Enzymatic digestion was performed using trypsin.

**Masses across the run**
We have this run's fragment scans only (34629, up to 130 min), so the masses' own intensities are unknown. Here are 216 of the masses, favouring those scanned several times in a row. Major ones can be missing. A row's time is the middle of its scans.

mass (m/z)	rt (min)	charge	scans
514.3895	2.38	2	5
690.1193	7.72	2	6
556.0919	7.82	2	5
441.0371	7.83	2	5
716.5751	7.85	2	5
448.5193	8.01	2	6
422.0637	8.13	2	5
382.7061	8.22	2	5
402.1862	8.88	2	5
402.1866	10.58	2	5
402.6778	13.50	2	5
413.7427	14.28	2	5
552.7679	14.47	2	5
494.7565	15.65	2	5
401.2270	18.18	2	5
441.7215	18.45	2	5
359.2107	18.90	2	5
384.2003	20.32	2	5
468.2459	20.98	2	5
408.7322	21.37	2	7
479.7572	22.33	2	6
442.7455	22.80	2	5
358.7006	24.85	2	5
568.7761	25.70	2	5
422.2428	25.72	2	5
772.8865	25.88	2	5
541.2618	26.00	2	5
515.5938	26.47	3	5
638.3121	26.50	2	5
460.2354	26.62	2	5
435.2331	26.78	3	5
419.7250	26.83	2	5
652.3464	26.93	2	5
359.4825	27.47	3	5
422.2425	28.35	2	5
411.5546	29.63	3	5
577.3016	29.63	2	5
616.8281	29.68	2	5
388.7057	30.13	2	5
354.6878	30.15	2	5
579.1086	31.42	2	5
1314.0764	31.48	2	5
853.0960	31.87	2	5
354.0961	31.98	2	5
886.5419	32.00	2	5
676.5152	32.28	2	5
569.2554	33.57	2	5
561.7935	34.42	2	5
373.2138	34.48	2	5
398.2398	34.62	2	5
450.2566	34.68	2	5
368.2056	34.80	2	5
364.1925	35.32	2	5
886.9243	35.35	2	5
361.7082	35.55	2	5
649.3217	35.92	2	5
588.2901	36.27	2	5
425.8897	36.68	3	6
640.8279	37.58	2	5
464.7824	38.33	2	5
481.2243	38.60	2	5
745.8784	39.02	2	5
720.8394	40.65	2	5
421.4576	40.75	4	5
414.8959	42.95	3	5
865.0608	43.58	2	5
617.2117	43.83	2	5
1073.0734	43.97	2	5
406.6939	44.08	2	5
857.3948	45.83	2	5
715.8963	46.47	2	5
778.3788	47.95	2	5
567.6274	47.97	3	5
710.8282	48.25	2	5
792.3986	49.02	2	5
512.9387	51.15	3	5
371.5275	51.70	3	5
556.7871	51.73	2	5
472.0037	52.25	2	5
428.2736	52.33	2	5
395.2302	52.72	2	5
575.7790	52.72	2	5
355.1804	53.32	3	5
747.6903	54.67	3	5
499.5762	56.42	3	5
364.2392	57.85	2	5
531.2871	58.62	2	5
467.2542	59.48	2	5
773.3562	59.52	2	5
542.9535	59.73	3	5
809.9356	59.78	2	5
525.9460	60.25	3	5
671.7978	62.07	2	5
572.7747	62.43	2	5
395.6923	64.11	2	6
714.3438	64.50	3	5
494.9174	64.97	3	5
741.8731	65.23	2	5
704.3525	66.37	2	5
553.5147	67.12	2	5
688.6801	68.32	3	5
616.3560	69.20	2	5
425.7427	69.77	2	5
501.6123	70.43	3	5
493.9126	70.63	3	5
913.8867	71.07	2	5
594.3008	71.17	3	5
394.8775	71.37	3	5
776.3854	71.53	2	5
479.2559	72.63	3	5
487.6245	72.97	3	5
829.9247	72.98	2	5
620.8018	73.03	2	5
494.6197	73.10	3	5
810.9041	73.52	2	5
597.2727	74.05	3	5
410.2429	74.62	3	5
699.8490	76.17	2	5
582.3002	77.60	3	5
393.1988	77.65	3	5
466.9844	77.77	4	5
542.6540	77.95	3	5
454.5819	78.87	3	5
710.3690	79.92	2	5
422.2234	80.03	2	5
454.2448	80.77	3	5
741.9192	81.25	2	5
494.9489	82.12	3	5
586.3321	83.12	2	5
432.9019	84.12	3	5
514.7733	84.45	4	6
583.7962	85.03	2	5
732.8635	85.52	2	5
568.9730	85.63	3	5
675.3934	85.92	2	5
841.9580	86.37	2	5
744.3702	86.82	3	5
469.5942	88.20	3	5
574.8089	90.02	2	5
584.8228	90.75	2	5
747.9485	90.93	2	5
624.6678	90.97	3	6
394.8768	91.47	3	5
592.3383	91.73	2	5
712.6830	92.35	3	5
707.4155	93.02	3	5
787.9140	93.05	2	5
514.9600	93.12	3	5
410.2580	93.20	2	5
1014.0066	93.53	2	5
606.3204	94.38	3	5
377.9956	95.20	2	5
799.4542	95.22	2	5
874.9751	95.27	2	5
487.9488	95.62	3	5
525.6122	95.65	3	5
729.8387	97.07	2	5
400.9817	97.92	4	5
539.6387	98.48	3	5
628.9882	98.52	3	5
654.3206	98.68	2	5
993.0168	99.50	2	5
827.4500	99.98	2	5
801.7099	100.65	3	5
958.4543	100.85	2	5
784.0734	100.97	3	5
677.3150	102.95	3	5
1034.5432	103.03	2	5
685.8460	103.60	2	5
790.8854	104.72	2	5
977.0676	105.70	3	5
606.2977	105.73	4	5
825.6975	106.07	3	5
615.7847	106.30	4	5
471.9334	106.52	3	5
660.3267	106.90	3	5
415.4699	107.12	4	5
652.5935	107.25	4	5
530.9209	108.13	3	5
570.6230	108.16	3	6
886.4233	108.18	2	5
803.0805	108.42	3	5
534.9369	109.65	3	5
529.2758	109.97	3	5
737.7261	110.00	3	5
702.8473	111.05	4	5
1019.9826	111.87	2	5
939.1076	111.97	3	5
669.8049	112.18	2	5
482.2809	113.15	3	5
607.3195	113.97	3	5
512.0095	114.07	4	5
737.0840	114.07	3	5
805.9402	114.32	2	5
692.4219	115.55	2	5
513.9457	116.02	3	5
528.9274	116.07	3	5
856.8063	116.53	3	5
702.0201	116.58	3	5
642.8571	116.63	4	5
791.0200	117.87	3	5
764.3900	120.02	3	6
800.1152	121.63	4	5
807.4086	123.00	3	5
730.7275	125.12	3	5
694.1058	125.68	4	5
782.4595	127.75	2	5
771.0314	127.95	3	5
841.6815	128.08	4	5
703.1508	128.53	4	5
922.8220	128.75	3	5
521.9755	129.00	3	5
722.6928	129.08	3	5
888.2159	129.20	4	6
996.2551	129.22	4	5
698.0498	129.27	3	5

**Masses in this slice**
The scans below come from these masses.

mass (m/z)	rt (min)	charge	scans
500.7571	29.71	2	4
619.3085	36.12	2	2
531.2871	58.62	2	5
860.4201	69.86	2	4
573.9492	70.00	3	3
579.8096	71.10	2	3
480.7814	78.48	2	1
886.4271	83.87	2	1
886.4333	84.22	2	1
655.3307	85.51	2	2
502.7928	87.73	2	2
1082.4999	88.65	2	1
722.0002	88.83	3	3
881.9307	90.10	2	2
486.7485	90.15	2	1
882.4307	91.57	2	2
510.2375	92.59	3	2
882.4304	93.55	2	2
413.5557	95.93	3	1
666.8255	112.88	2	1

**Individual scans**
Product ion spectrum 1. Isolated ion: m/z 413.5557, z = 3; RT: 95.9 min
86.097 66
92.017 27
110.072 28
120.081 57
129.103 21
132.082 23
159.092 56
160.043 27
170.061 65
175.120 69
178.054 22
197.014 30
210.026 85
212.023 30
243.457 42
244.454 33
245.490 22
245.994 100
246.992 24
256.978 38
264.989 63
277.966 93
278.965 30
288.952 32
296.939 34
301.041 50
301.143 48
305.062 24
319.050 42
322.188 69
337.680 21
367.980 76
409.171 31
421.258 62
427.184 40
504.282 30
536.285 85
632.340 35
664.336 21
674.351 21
Rank 1: KLFDAGADVFR
Confidence: 99%
Lower-ranked matches: none close
Annotated peaks: 175.120 -> y1, 322.188 -> y2, 421.258 -> y3, 536.285 -> y4, 504.282 -> b4, 632.340 -> b6, 86.097 -> imm. L/I, 120.081 -> imm. F

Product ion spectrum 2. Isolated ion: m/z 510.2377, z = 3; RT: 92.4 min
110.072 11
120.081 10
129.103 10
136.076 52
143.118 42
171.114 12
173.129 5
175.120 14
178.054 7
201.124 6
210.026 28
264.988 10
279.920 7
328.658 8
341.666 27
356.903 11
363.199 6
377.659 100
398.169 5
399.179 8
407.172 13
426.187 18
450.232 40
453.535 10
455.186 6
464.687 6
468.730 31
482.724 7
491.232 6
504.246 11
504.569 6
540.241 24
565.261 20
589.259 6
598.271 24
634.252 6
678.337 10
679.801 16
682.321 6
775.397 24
Rank 1: GIYPAVDPLDSTSR with a calcium ion in place of two protons (+37.947 Da) (unlocalised)
Confidence: 90%
Lower-ranked matches: none close
Annotated peaks: 175.120 -> y1, 363.199 -> y3, 450.232 -> y4, 565.261 -> y5, 775.397 -> y7, 464.687 -> y8^2, 598.271 -> y11^2, 399.179 -> y11^3, 679.801 -> y12^2, 453.535 -> y12^3, 491.232 -> y13^3, 171.114 -> b2, 589.259 -> y11-18^2, 143.118 -> a2, 136.076 -> imm. Y

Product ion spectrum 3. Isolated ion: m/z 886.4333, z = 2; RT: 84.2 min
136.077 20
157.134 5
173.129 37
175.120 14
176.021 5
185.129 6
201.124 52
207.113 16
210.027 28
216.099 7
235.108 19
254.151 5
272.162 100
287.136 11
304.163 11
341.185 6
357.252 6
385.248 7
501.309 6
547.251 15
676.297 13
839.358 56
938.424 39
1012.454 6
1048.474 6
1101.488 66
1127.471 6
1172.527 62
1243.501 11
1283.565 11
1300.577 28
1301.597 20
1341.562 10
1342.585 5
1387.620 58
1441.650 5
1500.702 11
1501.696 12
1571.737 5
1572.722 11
Rank 1: SIALSQAYVYENEER
Confidence: 90%
Lower-ranked matches: none close
Annotated peaks: 175.120 -> y1, 304.163 -> y2, 547.251 -> y4, 676.297 -> y5, 839.358 -> y6, 938.424 -> y7, 1101.488 -> y8, 1172.527 -> y9, 1300.577 -> y10, 1387.620 -> y11, 1500.702 -> y12, 1571.737 -> y13, 201.124 -> b2, 272.162 -> b3, 385.248 -> b4, 287.136 -> y2-17, 1283.565 -> y10-17, 254.151 -> b3-18, 173.129 -> a2, 357.252 -> a4, 157.134 -> IA-28 internal, 185.129 -> IA internal, 207.113 -> AY-28 internal, 216.099 -> SQ internal, 235.108 -> AY internal, 136.077 -> imm. Y, 1501.696 -> y12 M+1

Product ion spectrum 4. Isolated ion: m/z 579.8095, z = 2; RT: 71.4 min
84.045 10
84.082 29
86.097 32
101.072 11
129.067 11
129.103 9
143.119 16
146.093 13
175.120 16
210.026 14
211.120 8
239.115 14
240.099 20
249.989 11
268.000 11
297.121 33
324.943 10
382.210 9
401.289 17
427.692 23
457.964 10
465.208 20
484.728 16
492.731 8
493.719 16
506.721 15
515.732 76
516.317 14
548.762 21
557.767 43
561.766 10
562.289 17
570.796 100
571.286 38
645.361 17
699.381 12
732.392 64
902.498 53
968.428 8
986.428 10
Rank 1: QQGLSEDILR
Confidence: 99%
Lower-ranked matches: none close
Annotated peaks: 175.120 -> y1, 401.289 -> y3, 516.317 -> y4, 645.361 -> y5, 732.392 -> y6, 902.498 -> y8, 239.115 -> b2-18, 240.099 -> b2-17, 297.121 -> b3-17, 101.072 -> a1, 84.045 -> imm. E-18, 86.097 -> imm. L/I

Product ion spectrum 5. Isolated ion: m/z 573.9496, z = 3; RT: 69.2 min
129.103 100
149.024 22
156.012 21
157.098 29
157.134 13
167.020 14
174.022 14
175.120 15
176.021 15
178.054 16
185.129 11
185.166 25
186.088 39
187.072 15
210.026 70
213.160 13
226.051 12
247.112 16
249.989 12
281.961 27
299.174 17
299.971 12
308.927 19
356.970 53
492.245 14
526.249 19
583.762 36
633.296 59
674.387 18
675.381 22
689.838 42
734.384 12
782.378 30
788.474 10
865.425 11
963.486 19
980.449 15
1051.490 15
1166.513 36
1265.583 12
Rank 1: GVGQLVDADMNKESTR
Confidence: 99%
Lower-ranked matches: none close
Annotated peaks: 175.120 -> y1, 492.245 -> y4, 734.384 -> y6, 865.425 -> y7, 980.449 -> y8, 1051.490 -> y9, 526.249 -> y9^2, 1166.513 -> y10, 583.762 -> y10^2, 1265.583 -> y11, 633.296 -> y11^2, 689.838 -> y12^2, 782.378 -> y14^2, 157.098 -> b2, 129.103 -> a2, 185.166 -> LV-28 internal, 186.088 -> GQ internal, 187.072 -> DA internal, 213.160 -> LV internal, 299.174 -> GQL internal

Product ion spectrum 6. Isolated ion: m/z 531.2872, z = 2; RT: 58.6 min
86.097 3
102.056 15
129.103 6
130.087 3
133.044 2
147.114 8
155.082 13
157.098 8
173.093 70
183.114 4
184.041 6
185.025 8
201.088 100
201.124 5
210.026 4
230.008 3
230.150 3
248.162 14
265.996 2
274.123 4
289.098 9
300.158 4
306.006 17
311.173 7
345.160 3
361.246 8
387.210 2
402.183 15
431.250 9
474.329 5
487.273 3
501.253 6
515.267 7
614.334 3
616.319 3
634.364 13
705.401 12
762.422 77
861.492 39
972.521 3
Rank 1: AEVGAC[+57.0215]LITK
Confidence: 99%
Lower-ranked matches: none close
Annotated peaks: 147.114 -> y1, 248.162 -> y2, 361.246 -> y3, 474.329 -> y4, 634.364 -> y5, 705.401 -> y6, 762.422 -> y7, 861.492 -> y8, 431.250 -> y8^2, 201.088 -> b2, 300.158 -> b3, 129.103 -> y1-18, 130.087 -> y1-17, 230.150 -> y2-18, 972.521 -> y9-18, 173.093 -> a2, 157.098 -> VG internal, 274.123 -> C[+57.0215]L internal, 289.098 -> GAC[+57.0215] internal, 345.160 -> AC[+57.0215]L internal, 387.210 -> C[+57.0215]LI internal, 402.183 -> GAC[+57.0215]L internal, 86.097 -> imm. L/I, 102.056 -> imm. E, 133.044 -> imm. C(cam)

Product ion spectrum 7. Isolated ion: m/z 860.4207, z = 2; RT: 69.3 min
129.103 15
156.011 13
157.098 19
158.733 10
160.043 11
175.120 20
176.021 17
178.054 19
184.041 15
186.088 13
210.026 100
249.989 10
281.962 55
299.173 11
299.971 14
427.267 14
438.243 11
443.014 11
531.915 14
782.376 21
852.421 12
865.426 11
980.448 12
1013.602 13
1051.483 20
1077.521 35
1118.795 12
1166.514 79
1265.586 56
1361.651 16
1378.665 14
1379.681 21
The same neutral mass as scan 5, in a different charge state and at about the same time. The peaks in common include that scan's b2, y1, y7, y8, y9, y10, y11 and y14^2.
Rank 1: GVGQLVDADMNKESTR
Confidence: 99%
Lower-ranked matches: none close
Annotated peaks: 175.120 -> y1, 865.426 -> y7, 980.448 -> y8, 1051.483 -> y9, 1166.514 -> y10, 1265.586 -> y11, 1378.665 -> y12, 782.376 -> y14^2, 157.098 -> b2, 1361.651 -> y12-17, 129.103 -> a2, 186.088 -> GQ internal, 299.173 -> GQL internal

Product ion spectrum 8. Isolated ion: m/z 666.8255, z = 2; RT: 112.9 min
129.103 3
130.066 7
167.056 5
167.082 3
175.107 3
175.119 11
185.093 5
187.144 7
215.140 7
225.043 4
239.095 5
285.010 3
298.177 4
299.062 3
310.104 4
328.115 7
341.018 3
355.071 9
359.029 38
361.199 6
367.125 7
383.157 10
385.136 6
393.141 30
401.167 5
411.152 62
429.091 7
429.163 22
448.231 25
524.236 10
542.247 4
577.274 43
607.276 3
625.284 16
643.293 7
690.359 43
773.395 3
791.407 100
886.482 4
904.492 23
Rank 1: unidentified

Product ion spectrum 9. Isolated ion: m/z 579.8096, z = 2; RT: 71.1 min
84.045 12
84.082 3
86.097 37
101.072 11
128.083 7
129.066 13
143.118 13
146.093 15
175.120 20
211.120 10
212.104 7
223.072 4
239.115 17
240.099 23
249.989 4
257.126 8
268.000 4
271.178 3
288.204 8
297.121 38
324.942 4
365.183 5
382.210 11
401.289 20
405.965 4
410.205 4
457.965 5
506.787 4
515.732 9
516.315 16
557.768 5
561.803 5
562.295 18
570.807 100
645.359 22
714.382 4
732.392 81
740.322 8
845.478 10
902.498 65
The same precursor as scan 4 and at about the same time. Recurring here: scan 4's y1, y3, y4, y5, y6 and y8.
Rank 1: QQGLSEDILR
Confidence: 99%
Lower-ranked matches: none close
Annotated peaks: 175.120 -> y1, 288.204 -> y2, 401.289 -> y3, 516.315 -> y4, 645.359 -> y5, 732.392 -> y6, 845.478 -> y7, 902.498 -> y8, 257.126 -> b2, 271.178 -> y2-17, 714.382 -> y6-18, 239.115 -> b2-18, 240.099 -> b2-17, 297.121 -> b3-17, 410.205 -> b4-17, 740.322 -> b7-18, 101.072 -> a1, 570.807 -> parent-18^2, 84.045 -> imm. E-18, 86.097 -> imm. L/I

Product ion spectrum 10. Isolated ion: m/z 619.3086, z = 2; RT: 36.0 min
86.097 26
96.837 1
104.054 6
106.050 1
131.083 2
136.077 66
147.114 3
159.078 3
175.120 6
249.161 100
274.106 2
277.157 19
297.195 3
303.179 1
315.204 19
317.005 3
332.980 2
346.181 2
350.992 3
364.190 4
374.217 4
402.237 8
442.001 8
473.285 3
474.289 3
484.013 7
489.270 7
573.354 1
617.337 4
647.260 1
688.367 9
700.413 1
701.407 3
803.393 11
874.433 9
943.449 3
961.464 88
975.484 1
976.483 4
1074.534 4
Rank 1: YISADAQSSPAK
Confidence: 99%
Lower-ranked matches: none close
Annotated peaks: 147.114 -> y1, 315.204 -> y3, 402.237 -> y4, 489.270 -> y5, 688.367 -> y7, 803.393 -> y8, 874.433 -> y9, 961.464 -> y10, 277.157 -> b2, 364.190 -> b3, 297.195 -> y3-18, 943.449 -> y10-18, 346.181 -> b3-18, 249.161 -> a2, 131.083 -> SA-28 internal, 159.078 -> SA internal, 274.106 -> SAD internal, 86.097 -> imm. L/I, 136.077 -> imm. Y

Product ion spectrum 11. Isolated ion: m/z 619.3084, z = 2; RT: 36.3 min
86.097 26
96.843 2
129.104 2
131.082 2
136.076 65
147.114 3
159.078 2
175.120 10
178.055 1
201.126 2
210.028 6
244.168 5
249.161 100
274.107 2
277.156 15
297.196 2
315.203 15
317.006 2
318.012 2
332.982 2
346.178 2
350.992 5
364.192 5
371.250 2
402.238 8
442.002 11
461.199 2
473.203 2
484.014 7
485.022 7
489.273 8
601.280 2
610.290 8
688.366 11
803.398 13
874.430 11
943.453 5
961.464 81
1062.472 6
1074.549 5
Same precursor as scan 10 and at about the same time. The peaks in common include scan 10's y1, y3, y4, y5, y7, y8, y9 and y10.
Rank 1: YISADAQSSPAK
Confidence: 99%
Lower-ranked matches: none close
Annotated peaks: 147.114 -> y1, 315.203 -> y3, 402.238 -> y4, 489.273 -> y5, 688.366 -> y7, 803.398 -> y8, 874.430 -> y9, 961.464 -> y10, 1074.549 -> y11, 277.156 -> b2, 364.192 -> b3, 129.104 -> y1-18, 201.126 -> y2-17, 297.196 -> y3-18, 943.453 -> y10-18, 346.178 -> b3-18, 249.161 -> a2, 131.082 -> SA-28 internal, 159.078 -> SA internal, 274.107 -> SAD internal, 86.097 -> imm. L/I, 136.076 -> imm. Y

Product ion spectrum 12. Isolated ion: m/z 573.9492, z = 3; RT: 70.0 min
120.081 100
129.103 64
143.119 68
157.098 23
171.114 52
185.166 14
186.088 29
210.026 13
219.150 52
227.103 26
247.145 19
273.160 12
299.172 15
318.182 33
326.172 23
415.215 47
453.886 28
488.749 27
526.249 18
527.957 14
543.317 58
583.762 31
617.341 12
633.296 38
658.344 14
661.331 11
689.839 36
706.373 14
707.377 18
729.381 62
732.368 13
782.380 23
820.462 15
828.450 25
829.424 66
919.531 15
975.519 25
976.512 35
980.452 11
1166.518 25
Same neutral mass as scan 7, in a different charge state. The peaks in common include scan 7's b2, y8, y10 and y14^2.
Rank 1: GVGQLVDADMNKESTR
Confidence: 90%
Lower-ranked matches: none close
Annotated peaks: 980.452 -> y8, 526.249 -> y9^2, 1166.518 -> y10, 583.762 -> y10^2, 633.296 -> y11^2, 689.839 -> y12^2, 782.380 -> y14^2, 157.098 -> b2, 129.103 -> a2, 299.172 -> GQL internal
Likely also present: AVFVADPVEAK [z=2] - 171.114 -> b2, 318.182 -> b3, 543.317 -> y5, 658.344 -> y6, 729.381 -> y7, 828.450 -> y8, 975.519 -> y9

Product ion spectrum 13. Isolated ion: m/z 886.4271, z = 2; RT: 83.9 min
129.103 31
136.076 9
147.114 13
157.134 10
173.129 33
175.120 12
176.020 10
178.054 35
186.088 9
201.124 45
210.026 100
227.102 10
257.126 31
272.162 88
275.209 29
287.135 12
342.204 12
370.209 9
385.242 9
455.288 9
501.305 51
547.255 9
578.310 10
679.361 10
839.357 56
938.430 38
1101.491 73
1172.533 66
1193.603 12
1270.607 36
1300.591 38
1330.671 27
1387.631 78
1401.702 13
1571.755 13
Same precursor as scan 3 and at about the same time. The peaks in common include scan 3's y4, y6, y7, y8, y9, y10, y11 and y13.
Rank 1: SIALSQAYVYENEER
Confidence: 99%
Lower-ranked matches: none close
Annotated peaks: 175.120 -> y1, 547.255 -> y4, 839.357 -> y6, 938.430 -> y7, 1101.491 -> y8, 1172.533 -> y9, 1300.591 -> y10, 1387.631 -> y11, 1571.755 -> y13, 201.124 -> b2, 272.162 -> b3, 385.242 -> b4, 287.135 -> y2-17, 173.129 -> a2, 136.076 -> imm. Y

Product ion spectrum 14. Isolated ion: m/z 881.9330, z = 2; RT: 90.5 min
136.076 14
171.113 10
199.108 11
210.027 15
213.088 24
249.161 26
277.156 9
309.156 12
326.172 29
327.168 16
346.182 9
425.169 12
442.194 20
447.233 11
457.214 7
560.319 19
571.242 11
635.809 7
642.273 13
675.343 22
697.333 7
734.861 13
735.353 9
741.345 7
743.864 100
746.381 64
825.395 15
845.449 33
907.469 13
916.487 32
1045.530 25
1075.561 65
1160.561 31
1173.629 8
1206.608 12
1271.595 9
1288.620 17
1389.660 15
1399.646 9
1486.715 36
Rank 1: LYPTQDEAVADLTNGR
Confidence: 99%
Lower-ranked matches: none close
Annotated peaks: 346.182 -> y3, 447.233 -> y4, 560.319 -> y5, 675.343 -> y6, 746.381 -> y7, 845.449 -> y8, 916.487 -> y9, 1045.530 -> y10, 1160.561 -> y11, 1288.620 -> y12, 1389.660 -> y13, 1486.715 -> y14, 743.864 -> y14^2, 825.395 -> y15^2, 277.156 -> b2, 1271.595 -> y12-17, 635.809 -> y12-18^2, 734.861 -> y14-18^2, 735.353 -> y14-17^2, 249.161 -> a2, 171.113 -> AV internal, 199.108 -> PT internal, 309.156 -> PTQ-18 internal, 327.168 -> PTQ internal, 442.194 -> PTQD internal, 642.273 -> PTQDEA internal, 136.076 -> imm. Y
Likely also present: ETPDLMPAPIYYSHK [z=2] - 697.333 -> y5, 907.469 -> y7, 1075.561 -> y9, 1206.608 -> y10

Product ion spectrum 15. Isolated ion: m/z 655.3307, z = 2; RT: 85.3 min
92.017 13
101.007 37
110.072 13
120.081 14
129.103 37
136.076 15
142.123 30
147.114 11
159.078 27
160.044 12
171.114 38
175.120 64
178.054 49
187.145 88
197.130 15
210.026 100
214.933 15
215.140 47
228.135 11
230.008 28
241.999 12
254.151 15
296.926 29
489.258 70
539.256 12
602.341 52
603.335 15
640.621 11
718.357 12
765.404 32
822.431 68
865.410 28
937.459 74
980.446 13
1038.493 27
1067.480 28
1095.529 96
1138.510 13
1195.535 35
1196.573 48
Rank 1: LTGTN[+0.9840]GYIWQR
Confidence: 99%
Lower-ranked matches: none close
Annotated peaks: 175.120 -> y1, 489.258 -> y3, 602.341 -> y4, 765.404 -> y5, 822.431 -> y6, 937.459 -> y7, 1038.493 -> y8, 1095.529 -> y9, 1196.573 -> y10, 215.140 -> b2, 539.256 -> y9-18^2, 197.130 -> b2-18, 254.151 -> b3-18, 187.145 -> a2, 159.078 -> TG internal, 136.076 -> imm. Y

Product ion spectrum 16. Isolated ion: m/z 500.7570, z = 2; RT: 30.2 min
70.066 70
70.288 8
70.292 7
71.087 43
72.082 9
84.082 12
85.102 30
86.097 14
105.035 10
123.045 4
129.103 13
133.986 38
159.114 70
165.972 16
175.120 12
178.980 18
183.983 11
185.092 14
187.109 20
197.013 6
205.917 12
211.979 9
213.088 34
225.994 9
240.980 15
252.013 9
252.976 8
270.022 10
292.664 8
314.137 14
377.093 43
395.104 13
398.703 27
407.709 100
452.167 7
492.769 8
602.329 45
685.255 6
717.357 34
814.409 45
Rank 1: SVPDTPQTR
Confidence: 95%
Lower-ranked matches: none close
Annotated peaks: 175.120 -> y1, 602.329 -> y5, 717.357 -> y6, 814.409 -> y7, 407.709 -> y7^2, 187.109 -> b2, 292.664 -> y5-18^2, 398.703 -> y7-18^2, 159.114 -> a2, 185.092 -> PD-28 internal, 213.088 -> PD internal, 314.137 -> PDT internal, 70.066 -> imm. P, 72.082 -> imm. V

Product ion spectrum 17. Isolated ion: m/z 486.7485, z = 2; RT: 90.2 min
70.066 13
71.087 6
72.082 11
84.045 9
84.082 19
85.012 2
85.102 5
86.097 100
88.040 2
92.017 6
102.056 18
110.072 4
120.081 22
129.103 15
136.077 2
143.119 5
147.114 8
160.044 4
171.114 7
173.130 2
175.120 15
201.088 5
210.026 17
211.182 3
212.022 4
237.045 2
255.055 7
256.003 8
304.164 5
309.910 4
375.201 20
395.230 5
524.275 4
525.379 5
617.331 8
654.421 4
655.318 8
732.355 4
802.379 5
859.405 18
Rank 1: LGFMETFK
Confidence: 99%
Lower-ranked matches: none close
Annotated peaks: 147.114 -> y1, 395.230 -> y3, 524.275 -> y4, 655.318 -> y5, 802.379 -> y6, 859.405 -> y7, 171.114 -> b2, 129.103 -> y1-18, 143.119 -> a2, 84.045 -> imm. E-18, 84.082 -> imm. K-17, 86.097 -> imm. L/I, 102.056 -> imm. E, 120.081 -> imm. F
Likely also present: KVLLAEADELAER [z=3] - 175.120 -> y1, 304.164 -> y2, 375.201 -> y3, 525.379 -> b5, 617.331 -> y5, 654.421 -> b6, 732.355 -> y6

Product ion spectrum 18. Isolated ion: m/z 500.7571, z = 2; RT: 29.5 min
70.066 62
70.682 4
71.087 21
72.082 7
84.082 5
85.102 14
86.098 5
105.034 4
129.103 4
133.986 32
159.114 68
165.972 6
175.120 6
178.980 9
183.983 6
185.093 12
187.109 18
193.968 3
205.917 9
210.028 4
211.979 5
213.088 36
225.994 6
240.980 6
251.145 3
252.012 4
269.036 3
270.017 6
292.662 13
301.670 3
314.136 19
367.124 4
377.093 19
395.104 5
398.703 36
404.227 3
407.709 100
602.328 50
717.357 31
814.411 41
Same precursor as scan 16. Shared peaks include scan 16's b2, y1, y5, y6, y7 and y7^2.
Rank 1: SVPDTPQTR
Confidence: 99%
Lower-ranked matches: none close
Annotated peaks: 175.120 -> y1, 404.227 -> y3, 251.145 -> y4^2, 602.328 -> y5, 301.670 -> y5^2, 717.357 -> y6, 814.411 -> y7, 407.709 -> y7^2, 187.109 -> b2, 292.662 -> y5-18^2, 398.703 -> y7-18^2, 159.114 -> a2, 185.093 -> PD-28 internal, 213.088 -> PD internal, 314.136 -> PDT internal, 70.066 -> imm. P, 72.082 -> imm. V

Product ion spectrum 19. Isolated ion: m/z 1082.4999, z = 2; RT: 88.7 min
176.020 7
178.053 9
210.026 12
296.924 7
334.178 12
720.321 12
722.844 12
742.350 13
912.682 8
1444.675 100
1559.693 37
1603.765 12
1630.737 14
Rank 1: LGYAEADPTFDIEGNDTAHK
Confidence: 90%
Lower-ranked matches: none close
Annotated peaks: 742.350 -> y7, 1444.675 -> y13, 722.844 -> y13^2, 1559.693 -> y14, 1630.737 -> y15, 334.178 -> b3, 720.321 -> b7

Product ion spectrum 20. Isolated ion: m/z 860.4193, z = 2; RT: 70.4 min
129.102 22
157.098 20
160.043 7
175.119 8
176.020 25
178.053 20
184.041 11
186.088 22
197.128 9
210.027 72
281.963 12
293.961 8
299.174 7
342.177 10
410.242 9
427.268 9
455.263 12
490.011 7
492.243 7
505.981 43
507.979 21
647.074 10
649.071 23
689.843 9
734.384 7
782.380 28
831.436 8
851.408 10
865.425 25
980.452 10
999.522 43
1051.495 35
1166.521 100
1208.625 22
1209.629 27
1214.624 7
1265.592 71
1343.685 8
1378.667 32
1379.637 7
Same neutral mass as scan 12, in a different charge state and at about the same time. Recurring here: scan 12's b2, y8, y10, y12^2 and y14^2.
Rank 1: GVGQLVDADMNKESTR
Confidence: 99%
Lower-ranked matches: none close
Annotated peaks: 175.119 -> y1, 492.243 -> y4, 734.384 -> y6, 865.425 -> y7, 980.452 -> y8, 1051.495 -> y9, 1166.521 -> y10, 1265.592 -> y11, 1378.667 -> y12, 689.843 -> y12^2, 782.380 -> y14^2, 157.098 -> b2, 342.177 -> b4, 455.263 -> b5, 129.102 -> a2, 427.268 -> a5, 851.408 -> parent-18^2, 186.088 -> GQ internal, 299.174 -> GQL internal

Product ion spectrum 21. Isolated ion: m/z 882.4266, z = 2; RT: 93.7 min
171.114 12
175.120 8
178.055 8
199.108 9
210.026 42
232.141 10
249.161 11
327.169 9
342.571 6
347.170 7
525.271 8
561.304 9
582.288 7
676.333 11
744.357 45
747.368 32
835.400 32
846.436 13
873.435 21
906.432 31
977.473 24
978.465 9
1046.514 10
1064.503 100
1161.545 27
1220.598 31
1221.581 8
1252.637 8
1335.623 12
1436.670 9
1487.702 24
Compared with scan 14, this peptide measures about 0.99 Da heavier. Shifted by that mass: scan 14's y3 to 347.170, y5 to 561.304, y6 to 676.333, y7 to 747.368, y8 to 846.436.
Rank 1: LYPTQDEAVADLTN[+0.9840]GR
Confidence: 98%
Lower-ranked matches: none close
Annotated peaks: 175.120 -> y1, 232.141 -> y2, 347.170 -> y3, 561.304 -> y5, 676.333 -> y6, 747.368 -> y7, 846.436 -> y8, 1046.514 -> y10, 1161.545 -> y11, 1487.702 -> y14, 744.357 -> y14^2, 249.161 -> a2, 327.169 -> PTQ internal

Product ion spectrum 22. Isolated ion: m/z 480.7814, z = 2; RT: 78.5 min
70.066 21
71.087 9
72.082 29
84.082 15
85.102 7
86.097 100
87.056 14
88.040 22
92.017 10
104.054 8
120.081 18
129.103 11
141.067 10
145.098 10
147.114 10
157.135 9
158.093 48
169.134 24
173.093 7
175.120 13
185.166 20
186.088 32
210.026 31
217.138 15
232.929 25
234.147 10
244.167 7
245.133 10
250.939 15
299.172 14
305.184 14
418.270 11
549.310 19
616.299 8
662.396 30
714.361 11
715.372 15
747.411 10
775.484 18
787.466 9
Rank 1: NALLMLASK
Confidence: 99%
Lower-ranked matches: none close
Annotated peaks: 147.114 -> y1, 234.147 -> y2, 305.184 -> y3, 418.270 -> y4, 549.310 -> y5, 662.396 -> y6, 775.484 -> y7, 186.088 -> b2, 299.172 -> b3, 129.103 -> y1-18, 87.056 -> a1, 158.093 -> a2, 217.138 -> LM-28 internal, 245.133 -> LM internal, 84.082 -> imm. K-17, 86.097 -> imm. L/I, 104.054 -> imm. M

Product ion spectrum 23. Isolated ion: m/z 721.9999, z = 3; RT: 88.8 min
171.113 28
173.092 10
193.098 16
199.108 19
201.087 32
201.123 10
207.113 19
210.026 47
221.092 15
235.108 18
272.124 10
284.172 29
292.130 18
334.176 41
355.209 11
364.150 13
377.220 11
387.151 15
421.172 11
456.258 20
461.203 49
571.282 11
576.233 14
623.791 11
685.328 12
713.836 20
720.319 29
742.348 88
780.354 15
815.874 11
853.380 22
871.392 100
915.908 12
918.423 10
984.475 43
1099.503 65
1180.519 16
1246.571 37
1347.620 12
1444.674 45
Same neutral mass as scan 19, in a different charge state and at about the same time. Shared peaks include scan 19's b3, b7, y7 and y13.
Rank 1: LGYAEADPTFDIEGNDTAHK
Confidence: 99%
Lower-ranked matches: none close
Annotated peaks: 284.172 -> y2, 355.209 -> y3, 456.258 -> y4, 571.282 -> y5, 685.328 -> y6, 742.348 -> y7, 871.392 -> y8, 984.475 -> y9, 1099.503 -> y10, 1246.571 -> y11, 623.791 -> y11^2, 1347.620 -> y12, 1444.674 -> y13, 780.354 -> y14^2, 815.874 -> y15^2, 915.908 -> y17^2, 171.113 -> b2, 334.176 -> b3, 720.319 -> b7, 918.423 -> b9, 1180.519 -> b11, 853.380 -> y8-18, 713.836 -> y13-18^2, 173.092 -> TA internal, 193.098 -> GY-28 internal, 199.108 -> PT internal, 201.087 -> AE internal, 207.113 -> YA-28 internal, 221.092 -> GY internal, 235.108 -> YA internal, 272.124 -> AEA internal, 292.130 -> GYA internal, 364.150 -> YAE internal, 387.151 -> AEAD internal, 421.172 -> GYAE internal, 461.203 -> DPTF internal

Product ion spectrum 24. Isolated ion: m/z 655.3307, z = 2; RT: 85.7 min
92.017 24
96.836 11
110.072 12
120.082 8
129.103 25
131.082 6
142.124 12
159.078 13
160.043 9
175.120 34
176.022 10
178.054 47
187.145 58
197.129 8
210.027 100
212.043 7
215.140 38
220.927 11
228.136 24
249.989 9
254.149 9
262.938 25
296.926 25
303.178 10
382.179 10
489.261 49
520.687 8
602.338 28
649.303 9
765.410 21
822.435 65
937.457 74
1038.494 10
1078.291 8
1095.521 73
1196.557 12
The same precursor as scan 15 and at about the same time. Recurring here: that scan's y3, y4, y5, y6, y7, y8, y9 and y10.
Rank 1: LTGTN[+0.9840]GYIWQR
Confidence: 99%
Lower-ranked matches: none close
Annotated peaks: 175.120 -> y1, 303.178 -> y2, 489.261 -> y3, 602.338 -> y4, 765.410 -> y5, 822.435 -> y6, 937.457 -> y7, 1038.494 -> y8, 1095.521 -> y9, 1196.557 -> y10, 215.140 -> b2, 197.129 -> b2-18, 254.149 -> b3-18, 187.145 -> a2, 131.082 -> TG-28 internal, 159.078 -> TG internal

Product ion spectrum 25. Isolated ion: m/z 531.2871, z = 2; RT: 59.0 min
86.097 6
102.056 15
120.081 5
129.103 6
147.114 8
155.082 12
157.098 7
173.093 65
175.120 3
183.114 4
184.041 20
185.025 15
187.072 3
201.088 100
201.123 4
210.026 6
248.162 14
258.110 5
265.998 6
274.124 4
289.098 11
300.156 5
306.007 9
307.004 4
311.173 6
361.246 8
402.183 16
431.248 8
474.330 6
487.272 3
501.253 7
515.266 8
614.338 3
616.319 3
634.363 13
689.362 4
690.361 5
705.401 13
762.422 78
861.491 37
Same precursor as scan 6 and at about the same time. Recurring here: that scan's y2, y3, y4, y5, y6, y7, y8 and y8^2.
Rank 1: AEVGAC[+57.0215]LITK
Confidence: 99%
Lower-ranked matches: none close
Annotated peaks: 147.114 -> y1, 248.162 -> y2, 361.246 -> y3, 474.330 -> y4, 634.363 -> y5, 705.401 -> y6, 762.422 -> y7, 861.491 -> y8, 431.248 -> y8^2, 201.088 -> b2, 300.156 -> b3, 129.103 -> y1-18, 173.093 -> a2, 157.098 -> VG internal, 274.124 -> C[+57.0215]L internal, 289.098 -> GAC[+57.0215] internal, 402.183 -> GAC[+57.0215]L internal, 86.097 -> imm. L/I, 102.056 -> imm. E

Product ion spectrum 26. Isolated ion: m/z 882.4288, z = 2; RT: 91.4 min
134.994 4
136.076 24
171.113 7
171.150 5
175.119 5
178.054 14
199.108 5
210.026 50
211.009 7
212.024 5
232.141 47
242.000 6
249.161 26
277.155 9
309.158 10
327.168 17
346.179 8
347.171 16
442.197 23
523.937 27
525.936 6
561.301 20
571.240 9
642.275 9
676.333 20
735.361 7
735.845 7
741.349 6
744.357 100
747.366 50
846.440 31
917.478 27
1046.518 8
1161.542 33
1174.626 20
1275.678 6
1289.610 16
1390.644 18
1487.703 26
Same precursor as scan 21, but 2 min earlier. Recurring here: that scan's y5, y6, y7, y8, y10, y11, y14 and y14^2.
Rank 1: LYPTQDEAVADLTN[+0.9840]GR
Confidence: 99%
Lower-ranked matches: none close
Annotated peaks: 175.119 -> y1, 232.141 -> y2, 347.171 -> y3, 561.301 -> y5, 676.333 -> y6, 747.366 -> y7, 846.440 -> y8, 917.478 -> y9, 1046.518 -> y10, 1161.542 -> y11, 1289.610 -> y12, 1390.644 -> y13, 1487.703 -> y14, 744.357 -> y14^2, 277.155 -> b2, 735.361 -> y14-18^2, 735.845 -> y14-17^2, 249.161 -> a2, 171.113 -> AV internal, 199.108 -> PT internal, 309.158 -> PTQ-18 internal, 327.168 -> PTQ internal, 442.197 -> PTQD internal, 571.240 -> PTQDE internal, 642.275 -> PTQDEA internal, 136.076 -> imm. Y

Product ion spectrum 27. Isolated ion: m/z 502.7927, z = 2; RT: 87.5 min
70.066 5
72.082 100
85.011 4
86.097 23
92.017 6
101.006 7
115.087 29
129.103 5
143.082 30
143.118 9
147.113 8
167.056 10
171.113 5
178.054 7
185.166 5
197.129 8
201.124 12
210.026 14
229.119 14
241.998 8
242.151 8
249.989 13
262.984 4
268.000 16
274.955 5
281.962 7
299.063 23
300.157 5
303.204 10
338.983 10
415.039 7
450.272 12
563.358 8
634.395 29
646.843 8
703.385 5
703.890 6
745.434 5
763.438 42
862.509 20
Rank 1: AAVEALFGVK
Confidence: 99%
Lower-ranked matches: none close
Annotated peaks: 147.113 -> y1, 303.204 -> y3, 450.272 -> y4, 563.358 -> y5, 634.395 -> y6, 763.438 -> y7, 862.509 -> y8, 143.082 -> b2, 242.151 -> b3, 129.103 -> y1-18, 745.434 -> y7-18, 115.087 -> a2, 143.118 -> AV-28 internal, 171.113 -> AV internal, 201.124 -> VE-28 internal, 229.119 -> VE internal, 300.157 -> AVE internal, 72.082 -> imm. V, 86.097 -> imm. L/I

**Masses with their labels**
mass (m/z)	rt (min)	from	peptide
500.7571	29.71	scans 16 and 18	SVPDTPQTR
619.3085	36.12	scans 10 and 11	YISADAQSSPAK
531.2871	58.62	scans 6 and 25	AEVGAC[+57.0215]LITK
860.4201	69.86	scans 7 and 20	GVGQLVDADMNKESTR
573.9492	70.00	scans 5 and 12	GVGQLVDADMNKESTR
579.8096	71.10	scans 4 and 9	QQGLSEDILR
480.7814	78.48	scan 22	NALLMLASK
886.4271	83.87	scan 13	SIALSQAYVYENEER
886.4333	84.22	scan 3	SIALSQAYVYENEER
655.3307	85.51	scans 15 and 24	LTGTN[+0.9840]GYIWQR
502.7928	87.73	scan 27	AAVEALFGVK
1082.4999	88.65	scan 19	LGYAEADPTFDIEGNDTAHK
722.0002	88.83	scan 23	LGYAEADPTFDIEGNDTAHK
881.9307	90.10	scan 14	LYPTQDEAVADLTNGR
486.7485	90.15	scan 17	LGFMETFK
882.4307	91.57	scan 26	LYPTQDEAVADLTN[+0.9840]GR
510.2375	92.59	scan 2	GIYPAVDPLDSTSR and a calcium ion in place of two protons (+37.947 Da), position not fixed by the fragments
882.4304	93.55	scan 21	LYPTQDEAVADLTN[+0.9840]GR
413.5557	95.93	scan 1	KLFDAGADVFR
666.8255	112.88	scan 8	not assigned